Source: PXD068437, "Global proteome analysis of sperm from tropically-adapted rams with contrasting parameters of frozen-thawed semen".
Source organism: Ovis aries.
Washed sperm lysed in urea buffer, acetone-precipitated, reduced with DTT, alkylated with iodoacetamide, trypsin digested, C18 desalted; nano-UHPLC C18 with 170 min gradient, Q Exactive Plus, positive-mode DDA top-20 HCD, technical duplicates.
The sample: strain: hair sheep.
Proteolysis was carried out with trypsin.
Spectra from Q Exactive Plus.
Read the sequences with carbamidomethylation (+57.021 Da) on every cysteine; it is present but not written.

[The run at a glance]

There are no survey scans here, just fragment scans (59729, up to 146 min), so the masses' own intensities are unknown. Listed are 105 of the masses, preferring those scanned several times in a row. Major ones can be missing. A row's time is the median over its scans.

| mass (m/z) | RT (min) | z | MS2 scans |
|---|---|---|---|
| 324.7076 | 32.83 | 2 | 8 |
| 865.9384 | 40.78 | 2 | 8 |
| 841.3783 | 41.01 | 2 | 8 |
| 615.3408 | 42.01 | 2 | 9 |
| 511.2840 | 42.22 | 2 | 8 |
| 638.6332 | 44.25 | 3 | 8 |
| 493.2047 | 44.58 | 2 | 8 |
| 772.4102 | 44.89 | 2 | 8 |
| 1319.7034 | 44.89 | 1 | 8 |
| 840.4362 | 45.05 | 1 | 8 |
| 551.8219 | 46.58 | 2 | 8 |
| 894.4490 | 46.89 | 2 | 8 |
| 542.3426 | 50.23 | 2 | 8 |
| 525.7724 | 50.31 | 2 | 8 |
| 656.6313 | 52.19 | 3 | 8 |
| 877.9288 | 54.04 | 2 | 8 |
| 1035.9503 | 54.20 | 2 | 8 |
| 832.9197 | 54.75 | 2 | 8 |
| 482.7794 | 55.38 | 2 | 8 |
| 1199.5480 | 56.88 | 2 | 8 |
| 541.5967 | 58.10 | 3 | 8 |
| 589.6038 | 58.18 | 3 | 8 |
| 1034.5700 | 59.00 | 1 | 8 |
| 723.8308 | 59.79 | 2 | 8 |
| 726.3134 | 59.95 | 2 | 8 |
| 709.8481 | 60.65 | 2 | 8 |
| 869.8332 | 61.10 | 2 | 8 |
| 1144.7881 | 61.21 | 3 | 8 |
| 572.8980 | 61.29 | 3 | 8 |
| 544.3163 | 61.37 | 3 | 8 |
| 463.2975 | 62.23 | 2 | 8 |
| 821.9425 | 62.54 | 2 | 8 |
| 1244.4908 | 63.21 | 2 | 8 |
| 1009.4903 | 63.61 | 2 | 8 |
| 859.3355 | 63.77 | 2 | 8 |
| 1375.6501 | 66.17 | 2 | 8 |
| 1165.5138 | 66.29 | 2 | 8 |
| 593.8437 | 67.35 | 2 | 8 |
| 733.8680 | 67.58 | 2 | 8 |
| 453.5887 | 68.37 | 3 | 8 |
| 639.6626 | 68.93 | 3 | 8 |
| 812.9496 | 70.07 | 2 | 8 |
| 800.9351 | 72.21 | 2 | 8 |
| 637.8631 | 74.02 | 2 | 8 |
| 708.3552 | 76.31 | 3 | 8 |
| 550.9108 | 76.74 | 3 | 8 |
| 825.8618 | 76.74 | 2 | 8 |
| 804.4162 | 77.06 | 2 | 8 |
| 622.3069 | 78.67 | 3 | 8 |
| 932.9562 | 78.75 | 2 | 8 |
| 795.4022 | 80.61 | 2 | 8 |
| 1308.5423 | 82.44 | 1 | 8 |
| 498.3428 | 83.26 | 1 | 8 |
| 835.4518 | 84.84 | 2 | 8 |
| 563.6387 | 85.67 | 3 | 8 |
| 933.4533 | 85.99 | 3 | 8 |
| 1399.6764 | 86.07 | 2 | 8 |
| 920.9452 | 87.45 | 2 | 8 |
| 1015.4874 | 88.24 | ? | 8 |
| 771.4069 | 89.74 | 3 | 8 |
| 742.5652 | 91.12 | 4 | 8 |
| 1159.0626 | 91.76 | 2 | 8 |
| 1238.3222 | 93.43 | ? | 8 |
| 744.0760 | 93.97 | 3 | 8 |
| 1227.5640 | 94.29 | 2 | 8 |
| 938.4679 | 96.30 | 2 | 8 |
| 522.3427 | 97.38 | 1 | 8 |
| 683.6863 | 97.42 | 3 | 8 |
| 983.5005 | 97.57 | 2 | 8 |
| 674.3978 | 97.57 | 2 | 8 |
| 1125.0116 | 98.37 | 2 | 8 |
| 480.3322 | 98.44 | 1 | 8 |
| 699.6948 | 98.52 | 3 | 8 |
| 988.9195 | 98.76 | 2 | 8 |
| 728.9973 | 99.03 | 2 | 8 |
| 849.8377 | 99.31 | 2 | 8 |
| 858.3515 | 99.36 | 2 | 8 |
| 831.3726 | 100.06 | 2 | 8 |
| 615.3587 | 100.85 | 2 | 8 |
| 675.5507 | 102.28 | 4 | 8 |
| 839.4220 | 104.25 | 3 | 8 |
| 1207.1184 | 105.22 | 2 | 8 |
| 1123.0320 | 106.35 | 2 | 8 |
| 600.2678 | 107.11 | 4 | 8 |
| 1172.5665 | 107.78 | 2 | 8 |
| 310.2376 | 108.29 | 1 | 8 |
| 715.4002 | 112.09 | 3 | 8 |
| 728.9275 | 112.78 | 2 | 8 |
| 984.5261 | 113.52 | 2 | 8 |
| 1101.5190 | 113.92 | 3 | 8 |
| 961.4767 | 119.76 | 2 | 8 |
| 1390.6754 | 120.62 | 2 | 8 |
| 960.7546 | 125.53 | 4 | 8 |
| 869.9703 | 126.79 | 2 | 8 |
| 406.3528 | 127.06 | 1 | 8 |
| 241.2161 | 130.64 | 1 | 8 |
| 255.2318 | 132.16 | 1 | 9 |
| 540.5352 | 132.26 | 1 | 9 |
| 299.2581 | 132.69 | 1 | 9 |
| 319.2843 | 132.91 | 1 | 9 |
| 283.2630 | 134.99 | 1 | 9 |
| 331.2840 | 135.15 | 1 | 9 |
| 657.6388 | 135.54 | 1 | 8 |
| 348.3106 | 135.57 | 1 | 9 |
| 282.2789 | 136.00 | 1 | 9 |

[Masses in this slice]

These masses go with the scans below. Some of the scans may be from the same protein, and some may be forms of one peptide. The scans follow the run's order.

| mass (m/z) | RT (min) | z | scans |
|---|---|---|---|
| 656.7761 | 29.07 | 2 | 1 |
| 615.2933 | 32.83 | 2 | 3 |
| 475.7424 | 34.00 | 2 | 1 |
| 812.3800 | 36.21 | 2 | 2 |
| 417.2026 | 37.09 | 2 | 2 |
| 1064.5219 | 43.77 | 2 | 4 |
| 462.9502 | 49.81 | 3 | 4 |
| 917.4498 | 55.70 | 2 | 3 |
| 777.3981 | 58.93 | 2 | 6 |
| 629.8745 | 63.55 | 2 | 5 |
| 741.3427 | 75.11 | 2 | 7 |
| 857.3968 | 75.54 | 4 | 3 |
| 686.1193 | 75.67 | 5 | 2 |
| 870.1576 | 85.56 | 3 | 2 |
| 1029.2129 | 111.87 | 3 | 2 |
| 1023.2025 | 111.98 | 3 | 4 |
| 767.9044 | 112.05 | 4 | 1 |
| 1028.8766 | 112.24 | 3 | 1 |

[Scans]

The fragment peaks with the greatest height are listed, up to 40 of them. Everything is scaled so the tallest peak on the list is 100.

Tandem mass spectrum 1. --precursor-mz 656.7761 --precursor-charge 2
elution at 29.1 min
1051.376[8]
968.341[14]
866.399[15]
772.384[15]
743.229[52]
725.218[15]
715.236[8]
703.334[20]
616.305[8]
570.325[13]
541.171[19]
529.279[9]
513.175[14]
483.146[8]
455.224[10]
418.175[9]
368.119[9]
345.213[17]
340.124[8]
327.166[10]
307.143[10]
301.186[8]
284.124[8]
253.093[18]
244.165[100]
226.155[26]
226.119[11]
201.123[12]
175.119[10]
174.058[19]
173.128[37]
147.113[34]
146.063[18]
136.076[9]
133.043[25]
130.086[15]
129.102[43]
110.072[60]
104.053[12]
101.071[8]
Potential peptides:
1. [+42.0106]-MDDHDSPQTPK	confident
Matched peaks:
1051.376[8] (b9-H2O)
968.341[14] (b8)
866.399[15] (?)
772.384[15] (y7)
743.229[52] (b6)
725.218[15] (b6-H2O)
715.236[8] (a6)
703.334[20] (?)
616.305[8] (?)
570.325[13] (y5)
541.171[19] (b4)
529.279[9] (?)
513.175[14] (a4)
483.146[8] (int(DDHD))
455.224[10] (y8++)
418.175[9] (?)
368.119[9] (int(DDH))
345.213[17] (y3)
340.124[8] (int(HDS))
327.166[10] (int(PQT))
307.143[10] (?)
301.186[8] (?)
284.124[8] (?)
253.093[18] (int(DH))
244.165[100] (y2)
226.155[26] (y2-H2O)
226.119[11] (int(PQ))
201.123[12] (?)
175.119[10] (?)
174.058[19] (b1)
173.128[37] (?)
147.113[34] (y1)
146.063[18] (a1)
136.076[9] (?)
133.043[25] (?)
130.086[15] (y1-NH3)
129.102[43] (y1-H2O)
110.072[60] (imm. H)
104.053[12] (imm. M)
101.071[8] (imm. Q)

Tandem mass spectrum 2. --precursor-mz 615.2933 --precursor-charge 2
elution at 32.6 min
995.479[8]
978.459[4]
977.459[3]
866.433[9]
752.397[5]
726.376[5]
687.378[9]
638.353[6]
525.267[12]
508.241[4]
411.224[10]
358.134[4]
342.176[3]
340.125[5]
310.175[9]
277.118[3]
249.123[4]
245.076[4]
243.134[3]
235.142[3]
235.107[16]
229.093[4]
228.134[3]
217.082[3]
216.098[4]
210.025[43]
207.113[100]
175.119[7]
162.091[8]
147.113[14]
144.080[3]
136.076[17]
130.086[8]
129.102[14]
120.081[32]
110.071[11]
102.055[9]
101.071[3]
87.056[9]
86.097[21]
Potential peptides:
1. SFENNLNTYK	confident
Matched peaks:
995.479[8] (y8)
978.459[4] (y8-NH3)
977.459[3] (y8-H2O)
866.433[9] (y7)
752.397[5] (y6)
726.376[5] (?)
687.378[9] (?)
638.353[6] (y5)
525.267[12] (y4)
508.241[4] (y4-NH3)
411.224[10] (y3)
358.134[4] (int(ENN))
342.176[3] (int(NNL))
340.125[5] (int(ENN-H2O))
310.175[9] (y2)
277.118[3] (int(FE))
249.123[4] (int(FE-CO))
245.076[4] (?)
243.134[3] (?)
235.142[3] (?)
235.107[16] (b2)
229.093[4] (int(NN))
228.134[3] (int(NL))
217.082[3] (?)
216.098[4] (int(NT))
210.025[43] (?)
207.113[100] (a2)
175.119[7] (?)
162.091[8] (?)
147.113[14] (y1)
144.080[3] (?)
136.076[17] (imm. Y)
130.086[8] (y1-NH3)
129.102[14] (y1-H2O)
120.081[32] (imm. F)
110.071[11] (?)
102.055[9] (imm. E)
101.071[3] (?)
87.056[9] (imm. N)
86.097[21] (imm. L/I)

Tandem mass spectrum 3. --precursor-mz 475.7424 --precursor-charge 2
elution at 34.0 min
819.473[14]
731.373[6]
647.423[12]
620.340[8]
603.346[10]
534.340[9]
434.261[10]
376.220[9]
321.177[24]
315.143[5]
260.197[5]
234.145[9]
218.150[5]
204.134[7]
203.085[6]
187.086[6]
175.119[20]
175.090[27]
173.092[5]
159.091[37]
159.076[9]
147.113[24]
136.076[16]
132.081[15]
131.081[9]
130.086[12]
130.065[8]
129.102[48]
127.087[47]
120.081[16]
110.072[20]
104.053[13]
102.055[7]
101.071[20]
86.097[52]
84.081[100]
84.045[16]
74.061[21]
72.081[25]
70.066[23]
Potential peptides:
1. AMQWISSK	confident
Matched peaks:
819.473[14] (?)
731.373[6] (y6-NH3)
647.423[12] (?)
620.340[8] (y5)
603.346[10] (?)
534.340[9] (?)
434.261[10] (y4)
376.220[9] (?)
321.177[24] (y3)
315.143[5] (?)
260.197[5] (?)
234.145[9] (y2)
218.150[5] (?)
204.134[7] (?)
203.085[6] (b2)
187.086[6] (?)
175.119[20] (?)
175.090[27] (a2)
173.092[5] (?)
159.091[37] (imm. W)
159.076[9] (?)
147.113[24] (y1)
136.076[16] (?)
132.081[15] (?)
131.081[9] (?)
130.086[12] (y1-NH3)
130.065[8] (?)
129.102[48] (y1-H2O)
127.087[47] (?)
120.081[16] (?)
110.072[20] (?)
104.053[13] (imm. M)
102.055[7] (?)
101.071[20] (imm. Q)
86.097[52] (imm. L/I)
84.081[100] (imm. K-NH3)
84.045[16] (imm. Q-NH3)
74.061[21] (?)
72.081[25] (?)
70.066[23] (?)

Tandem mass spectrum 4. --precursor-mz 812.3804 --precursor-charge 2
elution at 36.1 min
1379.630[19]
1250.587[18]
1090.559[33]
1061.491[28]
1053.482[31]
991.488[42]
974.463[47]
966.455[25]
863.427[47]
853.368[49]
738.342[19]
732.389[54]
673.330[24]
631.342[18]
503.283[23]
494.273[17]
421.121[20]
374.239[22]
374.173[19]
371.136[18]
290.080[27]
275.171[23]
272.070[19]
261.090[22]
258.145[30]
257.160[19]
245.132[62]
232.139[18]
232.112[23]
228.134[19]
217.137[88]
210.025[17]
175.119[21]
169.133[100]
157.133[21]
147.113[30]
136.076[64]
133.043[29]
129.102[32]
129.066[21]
Potential peptides:
1. LMECVQMTQEVQK	confident
Matched peaks:
1379.630[19] (y11)
1250.587[18] (y10)
1090.559[33] (y9)
1061.491[28] (?)
1053.482[31] (?)
991.488[42] (y8)
974.463[47] (y8-NH3)
966.455[25] (?)
863.427[47] (y7)
853.368[49] (?)
738.342[19] (?)
732.389[54] (y6)
673.330[24] (?)
631.342[18] (y5)
503.283[23] (y4)
494.273[17] (?)
421.121[20] (int(MEC))
374.239[22] (y3)
374.173[19] (b3)
371.136[18] (?)
290.080[27] (int(EC))
275.171[23] (y2)
272.070[19] (int(EC-H2O))
261.090[22] (int(ME))
258.145[30] (y2-NH3)
257.160[19] (y2-H2O)
245.132[62] (b2)
232.139[18] (?)
232.112[23] (?)
228.134[19] (int(VQ))
217.137[88] (a2)
210.025[17] (?)
175.119[21] (?)
169.133[100] (?)
157.133[21] (?)
147.113[30] (y1)
136.076[64] (?)
133.043[29] (imm. C(cam))
129.102[32] (y1-H2O)
129.066[21] (?)

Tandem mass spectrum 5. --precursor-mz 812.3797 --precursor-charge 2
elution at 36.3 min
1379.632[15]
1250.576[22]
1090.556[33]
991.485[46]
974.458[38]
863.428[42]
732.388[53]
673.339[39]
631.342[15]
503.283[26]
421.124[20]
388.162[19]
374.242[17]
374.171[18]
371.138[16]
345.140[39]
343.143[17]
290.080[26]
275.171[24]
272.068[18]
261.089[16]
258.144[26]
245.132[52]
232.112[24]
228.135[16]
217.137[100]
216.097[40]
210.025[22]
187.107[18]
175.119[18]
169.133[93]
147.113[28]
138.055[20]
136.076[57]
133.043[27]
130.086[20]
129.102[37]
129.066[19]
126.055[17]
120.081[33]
Same precursor as scan 4 and at about the same time. Shared peaks include that scan's y4, y5, y6, y7, y8, y9, y10 and y11.
Potential peptides:
1. LMECVQMTQEVQK	confident
Matched peaks:
1379.632[15] (y11)
1250.576[22] (y10)
1090.556[33] (y9)
991.485[46] (y8)
974.458[38] (y8-NH3)
863.428[42] (y7)
732.388[53] (y6)
673.339[39] (?)
631.342[15] (y5)
503.283[26] (y4)
421.124[20] (int(MEC))
388.162[19] (int(CVQ))
374.242[17] (y3)
374.171[18] (b3)
371.138[16] (?)
345.140[39] (?)
343.143[17] (?)
290.080[26] (int(EC))
275.171[24] (y2)
272.068[18] (int(EC-H2O))
261.089[16] (int(ME))
258.144[26] (y2-NH3)
245.132[52] (b2)
232.112[24] (?)
228.135[16] (int(VQ))
217.137[100] (a2)
216.097[40] (?)
210.025[22] (?)
187.107[18] (?)
175.119[18] (?)
169.133[93] (?)
147.113[28] (y1)
138.055[20] (?)
136.076[57] (?)
133.043[27] (imm. C(cam))
130.086[20] (y1-NH3)
129.102[37] (y1-H2O)
129.066[19] (?)
126.055[17] (?)
120.081[33] (?)

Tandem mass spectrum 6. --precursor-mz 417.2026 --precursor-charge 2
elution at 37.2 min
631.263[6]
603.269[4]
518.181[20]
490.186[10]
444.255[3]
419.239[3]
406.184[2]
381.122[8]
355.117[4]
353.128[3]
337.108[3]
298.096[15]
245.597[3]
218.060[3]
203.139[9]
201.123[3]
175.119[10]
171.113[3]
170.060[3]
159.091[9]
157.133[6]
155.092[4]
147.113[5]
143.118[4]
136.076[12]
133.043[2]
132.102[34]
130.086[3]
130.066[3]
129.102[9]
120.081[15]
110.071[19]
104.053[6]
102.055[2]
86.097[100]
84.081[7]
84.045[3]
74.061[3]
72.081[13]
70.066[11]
Potential peptides:
1. HCGYLAL	fairly confident
Matched peaks:
631.263[6] (b5)
603.269[4] (a5)
518.181[20] (b4)
490.186[10] (a4)
444.255[3] (?)
419.239[3] (?)
406.184[2] (?)
381.122[8] (int(CGY))
355.117[4] (b3)
353.128[3] (?)
337.108[3] (b3-H2O)
298.096[15] (b2)
245.597[3] (?)
218.060[3] (int(CG))
203.139[9] (y2)
201.123[3] (?)
175.119[10] (?)
171.113[3] (?)
170.060[3] (?)
159.091[9] (?)
157.133[6] (?)
155.092[4] (?)
147.113[5] (?)
143.118[4] (?)
136.076[12] (imm. Y)
133.043[2] (imm. C(cam))
132.102[34] (y1)
130.086[3] (?)
130.066[3] (?)
129.102[9] (?)
120.081[15] (?)
110.071[19] (imm. H)
104.053[6] (?)
102.055[2] (?)
86.097[100] (imm. L/I)
84.081[7] (?)
84.045[3] (?)
74.061[3] (?)
72.081[13] (?)
70.066[11] (?)

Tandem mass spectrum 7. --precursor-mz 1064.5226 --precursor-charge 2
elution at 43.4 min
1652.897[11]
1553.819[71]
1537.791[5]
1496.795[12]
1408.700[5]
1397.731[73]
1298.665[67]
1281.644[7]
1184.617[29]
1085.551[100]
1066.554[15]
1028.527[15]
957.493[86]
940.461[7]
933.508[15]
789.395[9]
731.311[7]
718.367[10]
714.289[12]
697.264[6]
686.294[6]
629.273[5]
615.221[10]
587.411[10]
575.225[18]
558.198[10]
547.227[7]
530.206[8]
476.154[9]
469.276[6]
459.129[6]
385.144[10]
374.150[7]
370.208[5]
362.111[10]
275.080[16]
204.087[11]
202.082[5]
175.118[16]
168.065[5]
Potential peptides:
1. SNCNVGVVNVGAPAAGMNAAVR	confident
Matched peaks:
1652.897[11] (y18)
1553.819[71] (y17)
1537.791[5] (?)
1496.795[12] (y16)
1408.700[5] (?)
1397.731[73] (y15)
1298.665[67] (y14)
1281.644[7] (y14-NH3)
1184.617[29] (y13)
1085.551[100] (y12)
1066.554[15] (?)
1028.527[15] (y11)
957.493[86] (y10)
940.461[7] (y10-NH3)
933.508[15] (?)
789.395[9] (y8)
731.311[7] (b7)
718.367[10] (y7)
714.289[12] (b7-NH3)
697.264[6] (?)
686.294[6] (?)
629.273[5] (?)
615.221[10] (b6-NH3)
587.411[10] (?)
575.225[18] (b5)
558.198[10] (b5-NH3)
547.227[7] (a5)
530.206[8] (?)
476.154[9] (b4)
469.276[6] (?)
459.129[6] (b4-NH3)
385.144[10] (?)
374.150[7] (int(CNV))
370.208[5] (int(NVGV))
362.111[10] (b3)
275.080[16] (int(NC))
204.087[11] (?)
202.082[5] (b2)
175.118[16] (y1)
168.065[5] (?)

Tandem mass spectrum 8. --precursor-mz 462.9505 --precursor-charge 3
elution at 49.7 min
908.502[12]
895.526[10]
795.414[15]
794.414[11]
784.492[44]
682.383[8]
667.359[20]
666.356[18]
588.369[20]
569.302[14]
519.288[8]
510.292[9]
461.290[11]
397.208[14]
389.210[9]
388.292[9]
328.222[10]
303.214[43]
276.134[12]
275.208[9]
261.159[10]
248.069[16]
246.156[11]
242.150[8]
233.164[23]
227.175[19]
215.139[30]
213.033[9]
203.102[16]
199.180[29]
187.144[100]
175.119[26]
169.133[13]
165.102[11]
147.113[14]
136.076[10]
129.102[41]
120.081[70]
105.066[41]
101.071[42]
Potential peptides:
1. TLLFQPVAELKK	confident
Matched peaks:
908.502[12] (?)
895.526[10] (y8-NH3)
795.414[15] (?)
794.414[11] (?)
784.492[44] (y7)
682.383[8] (?)
667.359[20] (?)
666.356[18] (?)
588.369[20] (y5)
569.302[14] (?)
519.288[8] (?)
510.292[9] (int(PVAEL))
461.290[11] (?)
397.208[14] (int(PVAE))
389.210[9] (?)
388.292[9] (y3)
328.222[10] (b3)
303.214[43] (?)
276.134[12] (?)
275.208[9] (y2)
261.159[10] (?)
248.069[16] (?)
246.156[11] (?)
242.150[8] (?)
233.164[23] (?)
227.175[19] (?)
215.139[30] (b2)
213.033[9] (?)
203.102[16] (?)
199.180[29] (?)
187.144[100] (a2)
175.119[26] (?)
169.133[13] (?)
165.102[11] (?)
147.113[14] (y1)
136.076[10] (?)
129.102[41] (y1-H2O)
120.081[70] (imm. F)
105.066[41] (?)
101.071[42] (imm. Q)

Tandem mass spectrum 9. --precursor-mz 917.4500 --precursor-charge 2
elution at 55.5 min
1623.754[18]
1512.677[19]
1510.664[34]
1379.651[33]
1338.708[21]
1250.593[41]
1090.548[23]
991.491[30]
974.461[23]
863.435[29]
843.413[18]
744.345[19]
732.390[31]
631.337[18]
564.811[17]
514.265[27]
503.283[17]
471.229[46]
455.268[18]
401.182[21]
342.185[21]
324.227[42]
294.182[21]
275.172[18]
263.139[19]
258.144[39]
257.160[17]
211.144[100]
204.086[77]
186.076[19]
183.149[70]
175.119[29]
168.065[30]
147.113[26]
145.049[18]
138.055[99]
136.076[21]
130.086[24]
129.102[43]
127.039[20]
Against scan 4, this peptide measures about 210.14 Da heavier. The peaks in common include that scan's y4, y5, y6, y7, y8, y9, y10 and y11. Moved by the same mass: scan 4's b2 to 455.268 (b4 here).
Potential peptides:
1. LPLMECVQMTQEVQK	confident
Matched peaks:
1623.754[18] (y13)
1512.677[19] (?)
1510.664[34] (y12)
1379.651[33] (y11)
1338.708[21] (?)
1250.593[41] (y10)
1090.548[23] (y9)
991.491[30] (y8)
974.461[23] (y8-NH3)
863.435[29] (y7)
843.413[18] (b7)
744.345[19] (b6)
732.390[31] (y6)
631.337[18] (y5)
564.811[17] (?)
514.265[27] (?)
503.283[17] (y4)
471.229[46] (int(PLME))
455.268[18] (b4)
401.182[21] (?)
342.185[21] (int(PLM))
324.227[42] (b3)
294.182[21] (?)
275.172[18] (y2)
263.139[19] (?)
258.144[39] (y2-NH3)
257.160[17] (y2-H2O)
211.144[100] (b2)
204.086[77] (?)
186.076[19] (?)
183.149[70] (a2)
175.119[29] (?)
168.065[30] (?)
147.113[26] (y1)
145.049[18] (?)
138.055[99] (?)
136.076[21] (?)
130.086[24] (y1-NH3)
129.102[43] (y1-H2O)
127.039[20] (?)

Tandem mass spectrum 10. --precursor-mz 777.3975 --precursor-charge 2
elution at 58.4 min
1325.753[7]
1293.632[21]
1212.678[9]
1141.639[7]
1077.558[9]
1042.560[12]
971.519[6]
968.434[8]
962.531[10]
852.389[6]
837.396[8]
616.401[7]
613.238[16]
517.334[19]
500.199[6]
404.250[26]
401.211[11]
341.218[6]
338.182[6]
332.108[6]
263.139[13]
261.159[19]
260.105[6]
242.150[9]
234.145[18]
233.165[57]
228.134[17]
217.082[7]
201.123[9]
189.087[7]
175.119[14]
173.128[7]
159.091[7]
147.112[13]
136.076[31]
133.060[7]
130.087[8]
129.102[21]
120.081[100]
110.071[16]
Potential peptides:
1. FLSEDSVCVLGISK	confident
Matched peaks:
1325.753[7] (?)
1293.632[21] (y12)
1212.678[9] (?)
1141.639[7] (?)
1077.558[9] (y10)
1042.560[12] (?)
971.519[6] (?)
968.434[8] (?)
962.531[10] (y9)
852.389[6] (?)
837.396[8] (?)
616.401[7] (y6)
613.238[16] (?)
517.334[19] (y5)
500.199[6] (?)
404.250[26] (y4)
401.211[11] (?)
341.218[6] (?)
338.182[6] (?)
332.108[6] (int(SED))
263.139[13] (?)
261.159[19] (b2)
260.105[6] (int(VC))
242.150[9] (?)
234.145[18] (y2)
233.165[57] (a2)
228.134[17] (?)
217.082[7] (int(SE))
201.123[9] (int(LS))
189.087[7] (int(SE-CO))
175.119[14] (?)
173.128[7] (int(LS-CO))
159.091[7] (?)
147.112[13] (y1)
136.076[31] (?)
133.060[7] (?)
130.087[8] (y1-NH3)
129.102[21] (y1-H2O)
120.081[100] (imm. F)
110.071[16] (?)

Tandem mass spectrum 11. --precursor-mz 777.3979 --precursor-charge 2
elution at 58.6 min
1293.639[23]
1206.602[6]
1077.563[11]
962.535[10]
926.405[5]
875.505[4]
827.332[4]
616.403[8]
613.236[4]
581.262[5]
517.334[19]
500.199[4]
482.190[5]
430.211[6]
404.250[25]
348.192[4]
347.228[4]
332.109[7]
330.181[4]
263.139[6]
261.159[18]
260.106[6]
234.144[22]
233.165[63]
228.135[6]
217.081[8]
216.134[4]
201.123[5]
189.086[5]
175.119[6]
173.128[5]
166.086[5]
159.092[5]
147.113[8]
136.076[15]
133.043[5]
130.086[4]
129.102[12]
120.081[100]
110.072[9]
Same precursor as scan 10 and at about the same time. The peaks in common include scan 10's y1, y2, y4, y5, y6, y9, y10 and y12.
Potential peptides:
1. FLSEDSVCVLGISK	confident
Matched peaks:
1293.639[23] (y12)
1206.602[6] (y11)
1077.563[11] (y10)
962.535[10] (y9)
926.405[5] (?)
875.505[4] (y8)
827.332[4] (?)
616.403[8] (y6)
613.236[4] (?)
581.262[5] (?)
517.334[19] (y5)
500.199[4] (?)
482.190[5] (?)
430.211[6] (int(CVLG))
404.250[25] (y4)
348.192[4] (b3)
347.228[4] (y3)
332.109[7] (int(SED))
330.181[4] (b3-H2O)
263.139[6] (?)
261.159[18] (b2)
260.106[6] (int(VC))
234.144[22] (y2)
233.165[63] (a2)
228.135[6] (?)
217.081[8] (int(SE))
216.134[4] (y2-H2O)
201.123[5] (int(LS))
189.086[5] (int(SE-CO))
175.119[6] (?)
173.128[5] (int(LS-CO))
166.086[5] (?)
159.092[5] (?)
147.113[8] (y1)
136.076[15] (?)
133.043[5] (imm. C(cam))
130.086[4] (y1-NH3)
129.102[12] (y1-H2O)
120.081[100] (imm. F)
110.072[9] (?)

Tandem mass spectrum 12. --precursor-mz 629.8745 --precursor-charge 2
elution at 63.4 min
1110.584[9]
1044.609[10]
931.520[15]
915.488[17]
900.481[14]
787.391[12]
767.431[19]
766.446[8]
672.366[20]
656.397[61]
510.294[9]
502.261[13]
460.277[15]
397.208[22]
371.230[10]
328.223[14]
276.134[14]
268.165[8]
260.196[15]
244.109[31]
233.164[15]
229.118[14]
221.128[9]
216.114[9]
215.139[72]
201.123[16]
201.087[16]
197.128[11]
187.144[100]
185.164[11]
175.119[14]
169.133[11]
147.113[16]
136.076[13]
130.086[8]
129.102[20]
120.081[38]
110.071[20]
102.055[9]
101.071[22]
Against scan 8, the neutral mass is about 128.10 Da lighter. Shared peaks include that scan's b2, b3 and y1. Moved by the same mass: scan 8's y3 to 260.196 (y2 here), y5 to 460.277 (y4 here), y7 to 656.397 (y6 here).
Potential peptides:
1. TLLFQPVAELK	confident
Matched peaks:
1110.584[9] (?)
1044.609[10] (y9)
931.520[15] (y8)
915.488[17] (?)
900.481[14] (?)
787.391[12] (?)
767.431[19] (y7-NH3)
766.446[8] (y7-H2O)
672.366[20] (?)
656.397[61] (y6)
510.294[9] (int(PVAEL))
502.261[13] (?)
460.277[15] (y4)
397.208[22] (int(PVAE))
371.230[10] (y3-H2O)
328.223[14] (b3)
276.134[14] (int(FQ))
268.165[8] (int(PVA))
260.196[15] (y2)
244.109[31] (?)
233.164[15] (?)
229.118[14] (?)
221.128[9] (?)
216.114[9] (?)
215.139[72] (b2)
201.123[16] (?)
201.087[16] (int(AE))
197.128[11] (b2-H2O)
187.144[100] (a2)
185.164[11] (?)
175.119[14] (?)
169.133[11] (?)
147.113[16] (y1)
136.076[13] (?)
130.086[8] (y1-NH3)
129.102[20] (y1-H2O)
120.081[38] (imm. F)
110.071[20] (?)
102.055[9] (imm. E)
101.071[22] (imm. Q)

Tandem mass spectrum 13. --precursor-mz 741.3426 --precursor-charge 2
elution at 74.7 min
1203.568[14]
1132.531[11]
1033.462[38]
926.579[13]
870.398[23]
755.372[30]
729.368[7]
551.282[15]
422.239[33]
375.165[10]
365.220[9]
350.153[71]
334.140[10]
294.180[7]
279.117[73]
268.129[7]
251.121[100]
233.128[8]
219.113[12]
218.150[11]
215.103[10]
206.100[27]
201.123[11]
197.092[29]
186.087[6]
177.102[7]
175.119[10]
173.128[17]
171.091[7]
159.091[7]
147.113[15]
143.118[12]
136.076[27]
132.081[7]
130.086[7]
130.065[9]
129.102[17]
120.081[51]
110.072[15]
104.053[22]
Potential peptides:
1. MFAVYDGFEGFAK	confident
Matched peaks:
1203.568[14] (y11)
1132.531[11] (y10)
1033.462[38] (y9)
926.579[13] (?)
870.398[23] (y8)
755.372[30] (y7)
729.368[7] (?)
551.282[15] (y5)
422.239[33] (y4)
375.165[10] (?)
365.220[9] (y3)
350.153[71] (b3)
334.140[10] (int(GFE))
294.180[7] (?)
279.117[73] (b2)
268.129[7] (?)
251.121[100] (a2)
233.128[8] (?)
219.113[12] (int(FA))
218.150[11] (y2)
215.103[10] (?)
206.100[27] (?)
201.123[11] (y2-NH3)
197.092[29] (?)
186.087[6] (?)
177.102[7] (?)
175.119[10] (?)
173.128[17] (?)
171.091[7] (?)
159.091[7] (?)
147.113[15] (y1)
143.118[12] (?)
136.076[27] (imm. Y)
132.081[7] (?)
130.086[7] (y1-NH3)
130.065[9] (?)
129.102[17] (y1-H2O)
120.081[51] (imm. F)
110.072[15] (?)
104.053[22] (imm. M)

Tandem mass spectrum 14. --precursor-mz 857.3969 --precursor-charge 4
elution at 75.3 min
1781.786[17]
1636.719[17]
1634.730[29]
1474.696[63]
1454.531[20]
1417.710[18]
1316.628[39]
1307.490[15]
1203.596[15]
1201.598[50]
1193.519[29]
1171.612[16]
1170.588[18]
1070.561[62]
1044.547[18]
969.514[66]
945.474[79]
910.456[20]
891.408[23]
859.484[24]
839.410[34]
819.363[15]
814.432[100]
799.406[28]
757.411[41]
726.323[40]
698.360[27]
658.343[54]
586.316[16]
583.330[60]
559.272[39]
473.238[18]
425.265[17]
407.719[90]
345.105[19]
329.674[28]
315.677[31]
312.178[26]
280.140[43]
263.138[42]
Potential peptides:
1. HGHLNVVGMVGSIDNDFCGTDMTIGTDSALHR	confident
Matched peaks:
1781.786[17] (y16)
1636.719[17] (?)
1634.730[29] (y15)
1474.696[63] (y14)
1454.531[20] (?)
1417.710[18] (?)
1316.628[39] (y12)
1307.490[15] (?)
1203.596[15] (?)
1201.598[50] (y11)
1193.519[29] (?)
1171.612[16] (?)
1170.588[18] (b12-H2O)
1070.561[62] (y10)
1044.547[18] (b10)
969.514[66] (y9)
945.474[79] (b9)
910.456[20] (?)
891.408[23] (y16++)
859.484[24] (?)
839.410[34] (y8-NH3)
819.363[15] (?)
814.432[100] (b8)
799.406[28] (y7)
757.411[41] (b7)
726.323[40] (?)
698.360[27] (y6)
658.343[54] (b6)
586.316[16] (?)
583.330[60] (y5)
559.272[39] (b5)
473.238[18] (b9++)
425.265[17] (y3)
407.719[90] (b8++)
345.105[19] (int(DND))
329.674[28] (b6++)
315.677[31] (?)
312.178[26] (y2)
280.140[43] (b5++)
263.138[42] (?)

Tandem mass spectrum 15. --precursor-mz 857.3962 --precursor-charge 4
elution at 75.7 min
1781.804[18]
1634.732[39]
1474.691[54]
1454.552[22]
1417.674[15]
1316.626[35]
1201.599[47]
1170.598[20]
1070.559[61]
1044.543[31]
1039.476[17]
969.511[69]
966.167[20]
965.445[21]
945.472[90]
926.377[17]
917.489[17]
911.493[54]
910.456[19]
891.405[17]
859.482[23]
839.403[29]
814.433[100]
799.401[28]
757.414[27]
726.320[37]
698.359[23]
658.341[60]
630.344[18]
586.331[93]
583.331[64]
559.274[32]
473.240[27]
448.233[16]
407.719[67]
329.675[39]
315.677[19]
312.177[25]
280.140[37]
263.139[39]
The same precursor as scan 14 and at about the same time. Recurring here: that scan's y9, y10, y11, y12, y14, y15, y16 and y16++.
Potential peptides:
1. HGHLNVVGMVGSIDNDFCGTDMTIGTDSALHR	confident
Matched peaks:
1781.804[18] (y16)
1634.732[39] (y15)
1474.691[54] (y14)
1454.552[22] (?)
1417.674[15] (y13)
1316.626[35] (y12)
1201.599[47] (y11)
1170.598[20] (?)
1070.559[61] (y10)
1044.543[31] (b10)
1039.476[17] (?)
969.511[69] (y9)
966.167[20] (?)
965.445[21] (?)
945.472[90] (b9)
926.377[17] (?)
917.489[17] (?)
911.493[54] (?)
910.456[19] (?)
891.405[17] (y16++)
859.482[23] (?)
839.403[29] (y8-NH3)
814.433[100] (b8)
799.401[28] (y7)
757.414[27] (b7)
726.320[37] (?)
698.359[23] (y6)
658.341[60] (b6)
630.344[18] (a6)
586.331[93] (?)
583.331[64] (y5)
559.274[32] (b5)
473.240[27] (b9++)
448.233[16] (?)
407.719[67] (b8++)
329.675[39] (b6++)
315.677[19] (?)
312.177[25] (y2)
280.140[37] (b5++)
263.139[39] (?)

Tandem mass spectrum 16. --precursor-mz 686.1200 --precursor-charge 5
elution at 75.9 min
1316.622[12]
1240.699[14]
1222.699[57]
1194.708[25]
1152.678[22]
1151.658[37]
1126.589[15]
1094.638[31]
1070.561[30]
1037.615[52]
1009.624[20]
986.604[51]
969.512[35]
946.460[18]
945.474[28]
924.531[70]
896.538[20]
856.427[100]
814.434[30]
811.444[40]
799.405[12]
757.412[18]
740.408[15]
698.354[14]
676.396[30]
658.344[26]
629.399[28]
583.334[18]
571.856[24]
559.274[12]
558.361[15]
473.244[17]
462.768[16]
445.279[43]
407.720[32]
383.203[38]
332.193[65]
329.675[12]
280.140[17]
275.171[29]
The same neutral mass as scan 14, in a different charge state. Shared peaks include scan 14's b9, b9++, y5, y6, y7, y9, y10 and y12.
Potential peptides:
1. HGHLNVVGMVGSIDNDFCGTDMTIGTDSALHR	fairly confident
Matched peaks:
1316.622[12] (y12)
1240.699[14] (?)
1222.699[57] (?)
1194.708[25] (?)
1152.678[22] (?)
1151.658[37] (?)
1126.589[15] (?)
1094.638[31] (?)
1070.561[30] (y10)
1037.615[52] (?)
1009.624[20] (?)
986.604[51] (?)
969.512[35] (y9)
946.460[18] (?)
945.474[28] (b9)
924.531[70] (?)
896.538[20] (?)
856.427[100] (y8)
814.434[30] (b8)
811.444[40] (?)
799.405[12] (y7)
757.412[18] (b7)
740.408[15] (?)
698.354[14] (y6)
676.396[30] (?)
658.344[26] (b6)
629.399[28] (?)
583.334[18] (y5)
571.856[24] (?)
559.274[12] (b5)
558.361[15] (?)
473.244[17] (b9++)
462.768[16] (?)
445.279[43] (?)
407.720[32] (b8++)
383.203[38] (?)
332.193[65] (?)
329.675[12] (b6++)
280.140[17] (b5++)
275.171[29] (?)

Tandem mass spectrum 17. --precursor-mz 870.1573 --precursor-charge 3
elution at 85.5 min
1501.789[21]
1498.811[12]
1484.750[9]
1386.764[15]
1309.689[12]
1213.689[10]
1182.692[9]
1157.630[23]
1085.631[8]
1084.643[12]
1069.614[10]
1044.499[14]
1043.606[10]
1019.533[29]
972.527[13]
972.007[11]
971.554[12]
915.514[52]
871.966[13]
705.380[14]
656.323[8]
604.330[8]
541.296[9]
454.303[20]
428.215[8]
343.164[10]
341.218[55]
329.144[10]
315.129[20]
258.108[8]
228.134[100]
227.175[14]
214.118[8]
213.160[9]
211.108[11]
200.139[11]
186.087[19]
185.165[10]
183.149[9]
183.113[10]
Potential peptides:
1. LNIIIVAEGAIDTQNKPITSEQIK	confident
Matched peaks:
1501.789[21] (y13)
1498.811[12] (?)
1484.750[9] (y13-NH3)
1386.764[15] (y12)
1309.689[12] (?)
1213.689[10] (?)
1182.692[9] (?)
1157.630[23] (?)
1085.631[8] (?)
1084.643[12] (?)
1069.614[10] (?)
1044.499[14] (?)
1043.606[10] (y9)
1019.533[29] (?)
972.527[13] (?)
972.007[11] (y18++)
971.554[12] (?)
915.514[52] (y8)
871.966[13] (y16++)
705.380[14] (y6)
656.323[8] (int(PITSEQ))
604.330[8] (y5)
541.296[9] (?)
454.303[20] (b4)
428.215[8] (?)
343.164[10] (?)
341.218[55] (b3)
329.144[10] (int(AEGA))
315.129[20] (?)
258.108[8] (int(EQ))
228.134[100] (b2)
227.175[14] (int(II))
214.118[8] (?)
213.160[9] (int(IV))
211.108[11] (b2-NH3)
200.139[11] (a2)
186.087[19] (?)
185.165[10] (int(IV-CO))
183.149[9] (?)
183.113[10] (?)

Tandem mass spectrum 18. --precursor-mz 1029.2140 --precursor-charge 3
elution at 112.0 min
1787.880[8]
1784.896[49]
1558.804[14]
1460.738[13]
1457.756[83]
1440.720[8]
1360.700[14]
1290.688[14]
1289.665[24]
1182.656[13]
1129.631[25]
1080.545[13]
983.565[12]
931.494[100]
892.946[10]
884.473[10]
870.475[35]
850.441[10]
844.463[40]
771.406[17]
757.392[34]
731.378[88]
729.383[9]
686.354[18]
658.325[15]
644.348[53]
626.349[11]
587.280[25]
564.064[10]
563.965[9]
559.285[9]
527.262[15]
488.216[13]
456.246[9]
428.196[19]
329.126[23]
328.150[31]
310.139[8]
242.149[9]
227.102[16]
Potential peptides:
1. MGVEAVVALLQATP[+15.9949]ETPACVVSLSGNQAVR isolated at M+2	fairly confident
Matched peaks:
1787.880[8] (?)
1784.896[49] (?)
1558.804[14] (y15)
1460.738[13] (?)
1457.756[83] (y14)
1440.720[8] (y14-NH3)
1360.700[14] (y13)
1290.688[14] (?)
1289.665[24] (y12)
1182.656[13] (b12)
1129.631[25] (y11)
1080.545[13] (?)
983.565[12] (b10)
931.494[100] (y9)
892.946[10] (?)
884.473[10] (?)
870.475[35] (b9)
850.441[10] (?)
844.463[40] (y8)
771.406[17] (?)
757.392[34] (b8)
731.378[88] (y7)
729.383[9] (y14++)
686.354[18] (b7)
658.325[15] (?)
644.348[53] (y6)
626.349[11] (?)
587.280[25] (b6)
564.064[10] (?)
563.965[9] (?)
559.285[9] (?)
527.262[15] (int(PACVV))
488.216[13] (b5)
456.246[9] (?)
428.196[19] (int(PACV))
329.126[23] (int(PAC))
328.150[31] (int(ETP))
310.139[8] (int(ETP-H2O))
242.149[9] (int(LQ))
227.102[16] (?)

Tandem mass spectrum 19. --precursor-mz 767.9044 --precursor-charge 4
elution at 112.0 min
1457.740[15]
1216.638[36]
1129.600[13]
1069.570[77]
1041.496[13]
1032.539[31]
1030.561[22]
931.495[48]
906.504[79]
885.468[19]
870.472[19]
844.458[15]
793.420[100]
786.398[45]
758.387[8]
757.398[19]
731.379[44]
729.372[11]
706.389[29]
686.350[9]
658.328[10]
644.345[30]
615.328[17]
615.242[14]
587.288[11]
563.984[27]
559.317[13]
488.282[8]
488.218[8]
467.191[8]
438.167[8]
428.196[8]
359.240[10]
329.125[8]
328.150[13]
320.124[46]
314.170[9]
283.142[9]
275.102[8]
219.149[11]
Potential peptides:
1. MGVEAVVALLQATPETPACVVSLSGNQAVR isolated at M+1	fairly confident
Matched peaks:
1457.740[15] (y14)
1216.638[36] (?)
1129.600[13] (?)
1069.570[77] (?)
1041.496[13] (?)
1032.539[31] (?)
1030.561[22] (y10)
931.495[48] (y9)
906.504[79] (?)
885.468[19] (?)
870.472[19] (b9)
844.458[15] (y8)
793.420[100] (?)
786.398[45] (?)
758.387[8] (?)
757.398[19] (b8)
731.379[44] (y7)
729.372[11] (y14++)
706.389[29] (?)
686.350[9] (b7)
658.328[10] (?)
644.345[30] (y6)
615.328[17] (?)
615.242[14] (?)
587.288[11] (b6)
563.984[27] (?)
559.317[13] (?)
488.282[8] (?)
488.218[8] (b5)
467.191[8] (?)
438.167[8] (?)
428.196[8] (int(PACV))
359.240[10] (?)
329.125[8] (int(PAC))
328.150[13] (int(TPE))
320.124[46] (?)
314.170[9] (y6-NH3++)
283.142[9] (?)
275.102[8] (?)
219.149[11] (?)

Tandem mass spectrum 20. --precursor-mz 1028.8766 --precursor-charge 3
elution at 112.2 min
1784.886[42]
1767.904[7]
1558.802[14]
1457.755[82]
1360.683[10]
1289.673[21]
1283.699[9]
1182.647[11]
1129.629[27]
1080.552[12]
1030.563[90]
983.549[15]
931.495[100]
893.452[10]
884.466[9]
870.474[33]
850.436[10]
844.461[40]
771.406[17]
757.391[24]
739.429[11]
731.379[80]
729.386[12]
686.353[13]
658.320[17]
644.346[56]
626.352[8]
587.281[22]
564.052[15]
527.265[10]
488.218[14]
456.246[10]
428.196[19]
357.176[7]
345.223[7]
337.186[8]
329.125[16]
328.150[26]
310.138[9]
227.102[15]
Potential peptides:
1. MGVEAVVALLQATP[+15.9949]ETPACVVSLSGNQAVR isolated at M+1	fairly confident
Matched peaks:
1784.886[42] (?)
1767.904[7] (?)
1558.802[14] (y15)
1457.755[82] (y14)
1360.683[10] (y13)
1289.673[21] (y12)
1283.699[9] (b13)
1182.647[11] (b12)
1129.629[27] (y11)
1080.552[12] (?)
1030.563[90] (y10)
983.549[15] (b10)
931.495[100] (y9)
893.452[10] (?)
884.466[9] (?)
870.474[33] (b9)
850.436[10] (?)
844.461[40] (y8)
771.406[17] (?)
757.391[24] (b8)
739.429[11] (?)
731.379[80] (y7)
729.386[12] (y14++)
686.353[13] (b7)
658.320[17] (?)
644.346[56] (y6)
626.352[8] (?)
587.281[22] (b6)
564.052[15] (?)
527.265[10] (int(PACVV))
488.218[14] (b5)
456.246[10] (?)
428.196[19] (int(PACV))
357.176[7] (int(GVEA))
345.223[7] (y3)
337.186[8] (?)
329.125[16] (int(PAC))
328.150[26] (int(ETP))
310.138[9] (int(ETP-H2O))
227.102[15] (?)

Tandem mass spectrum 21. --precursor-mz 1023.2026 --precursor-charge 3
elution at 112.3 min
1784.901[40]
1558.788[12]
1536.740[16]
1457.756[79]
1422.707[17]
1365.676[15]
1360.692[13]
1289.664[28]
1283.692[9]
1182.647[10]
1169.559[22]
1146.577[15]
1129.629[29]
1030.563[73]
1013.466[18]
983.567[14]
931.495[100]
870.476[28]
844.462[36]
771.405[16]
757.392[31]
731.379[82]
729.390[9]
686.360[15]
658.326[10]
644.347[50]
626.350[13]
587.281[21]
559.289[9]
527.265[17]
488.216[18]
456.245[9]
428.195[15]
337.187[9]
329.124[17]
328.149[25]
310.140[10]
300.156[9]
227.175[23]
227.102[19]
Potential peptides:
1. MGVEAVVALLQATPETPACVVSLSGNQAVR	confident
Matched peaks:
1784.901[40] (y17)
1558.788[12] (y15)
1536.740[16] (?)
1457.756[79] (y14)
1422.707[17] (?)
1365.676[15] (?)
1360.692[13] (y13)
1289.664[28] (y12)
1283.692[9] (b13)
1182.647[10] (b12)
1169.559[22] (?)
1146.577[15] (?)
1129.629[29] (y11)
1030.563[73] (y10)
1013.466[18] (?)
983.567[14] (b10)
931.495[100] (y9)
870.476[28] (b9)
844.462[36] (y8)
771.405[16] (?)
757.392[31] (b8)
731.379[82] (y7)
729.390[9] (y14++)
686.360[15] (b7)
658.326[10] (?)
644.347[50] (y6)
626.350[13] (?)
587.281[21] (b6)
559.289[9] (a6)
527.265[17] (int(PACVV))
488.216[18] (b5)
456.245[9] (?)
428.195[15] (int(PACV))
337.187[9] (?)
329.124[17] (?)
328.149[25] (int(TPE))
310.140[10] (int(TPE-H2O))
300.156[9] (int(VEA))
227.175[23] (int(LL))
227.102[19] (int(PE))

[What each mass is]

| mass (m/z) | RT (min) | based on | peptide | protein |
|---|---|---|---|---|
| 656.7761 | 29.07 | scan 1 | [+42.0106]-MDDHDSPQTPK | ATP-dependent 6-phosphofructokinase (A0A836CWG4) |
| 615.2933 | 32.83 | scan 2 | SFENNLNTYK | ATP-dependent 6-phosphofructokinase (A0A836CWG4) |
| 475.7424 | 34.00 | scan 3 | AMQWISSK | ATP-dependent 6-phosphofructokinase (A0A836CWG4) |
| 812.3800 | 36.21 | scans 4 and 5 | LMECVQMTQEVQK | ATP-dependent 6-phosphofructokinase (A0A836CWG4) |
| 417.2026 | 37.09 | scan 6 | HCGYLAL | ATP-dependent 6-phosphofructokinase (A0A836CWG4) |
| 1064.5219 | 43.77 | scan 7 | SNCNVGVVNVGAPAAGMNAAVR | ATP-dependent 6-phosphofructokinase (A0A836CWG4) |
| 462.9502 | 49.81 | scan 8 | TLLFQPVAELKK | ATP-dependent 6-phosphofructokinase (A0A836CWG4) |
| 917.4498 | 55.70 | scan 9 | LPLMECVQMTQEVQK | ATP-dependent 6-phosphofructokinase (A0A836CWG4) |
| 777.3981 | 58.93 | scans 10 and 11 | FLSEDSVCVLGISK | ATP-dependent 6-phosphofructokinase (A0A836CWG4) |
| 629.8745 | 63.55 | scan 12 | TLLFQPVAELK | ATP-dependent 6-phosphofructokinase (A0A836CWG4) |
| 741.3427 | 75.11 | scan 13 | MFAVYDGFEGFAK | ATP-dependent 6-phosphofructokinase (A0A836CWG4) |
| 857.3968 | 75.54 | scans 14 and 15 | HGHLNVVGMVGSIDNDFCGTDMTIGTDSALHR | ATP-dependent 6-phosphofructokinase (A0A836CWG4) |
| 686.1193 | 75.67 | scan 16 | HGHLNVVGMVGSIDNDFCGTDMTIGTDSALHR | ATP-dependent 6-phosphofructokinase (A0A836CWG4) |
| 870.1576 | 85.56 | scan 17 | LNIIIVAEGAIDTQNKPITSEQIK | ATP-dependent 6-phosphofructokinase (A0A836CWG4) |
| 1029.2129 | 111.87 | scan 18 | MGVEAVVALLQATP[+15.9949]ETPACVVSLSGNQAVR isolated at M+2 | ATP-dependent 6-phosphofructokinase (A0A836CWG4) |
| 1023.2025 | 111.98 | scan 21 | MGVEAVVALLQATPETPACVVSLSGNQAVR | ATP-dependent 6-phosphofructokinase (A0A836CWG4) |
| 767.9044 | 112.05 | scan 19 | MGVEAVVALLQATPETPACVVSLSGNQAVR isolated at M+1 | ATP-dependent 6-phosphofructokinase (A0A836CWG4) |
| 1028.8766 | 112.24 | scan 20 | MGVEAVVALLQATP[+15.9949]ETPACVVSLSGNQAVR isolated at M+1 | ATP-dependent 6-phosphofructokinase (A0A836CWG4) |

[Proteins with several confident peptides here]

- Scans 1, 2, 3, 4, 5, 6, 7, 8, 9, 10, 11, 12, 13, 14, 15, 16, 17, 18, 19, 20 and 21: 14 peptides of ATP-dependent 6-phosphofructokinase (JEQ12_004318, A0A836CWG4). These scans cover residues 1-11, 163-194, 221-227, 267-290, 326-370, 387-396, 410-431, 444-456, 694-701, 712-725 and 727-738 of its 791 residues.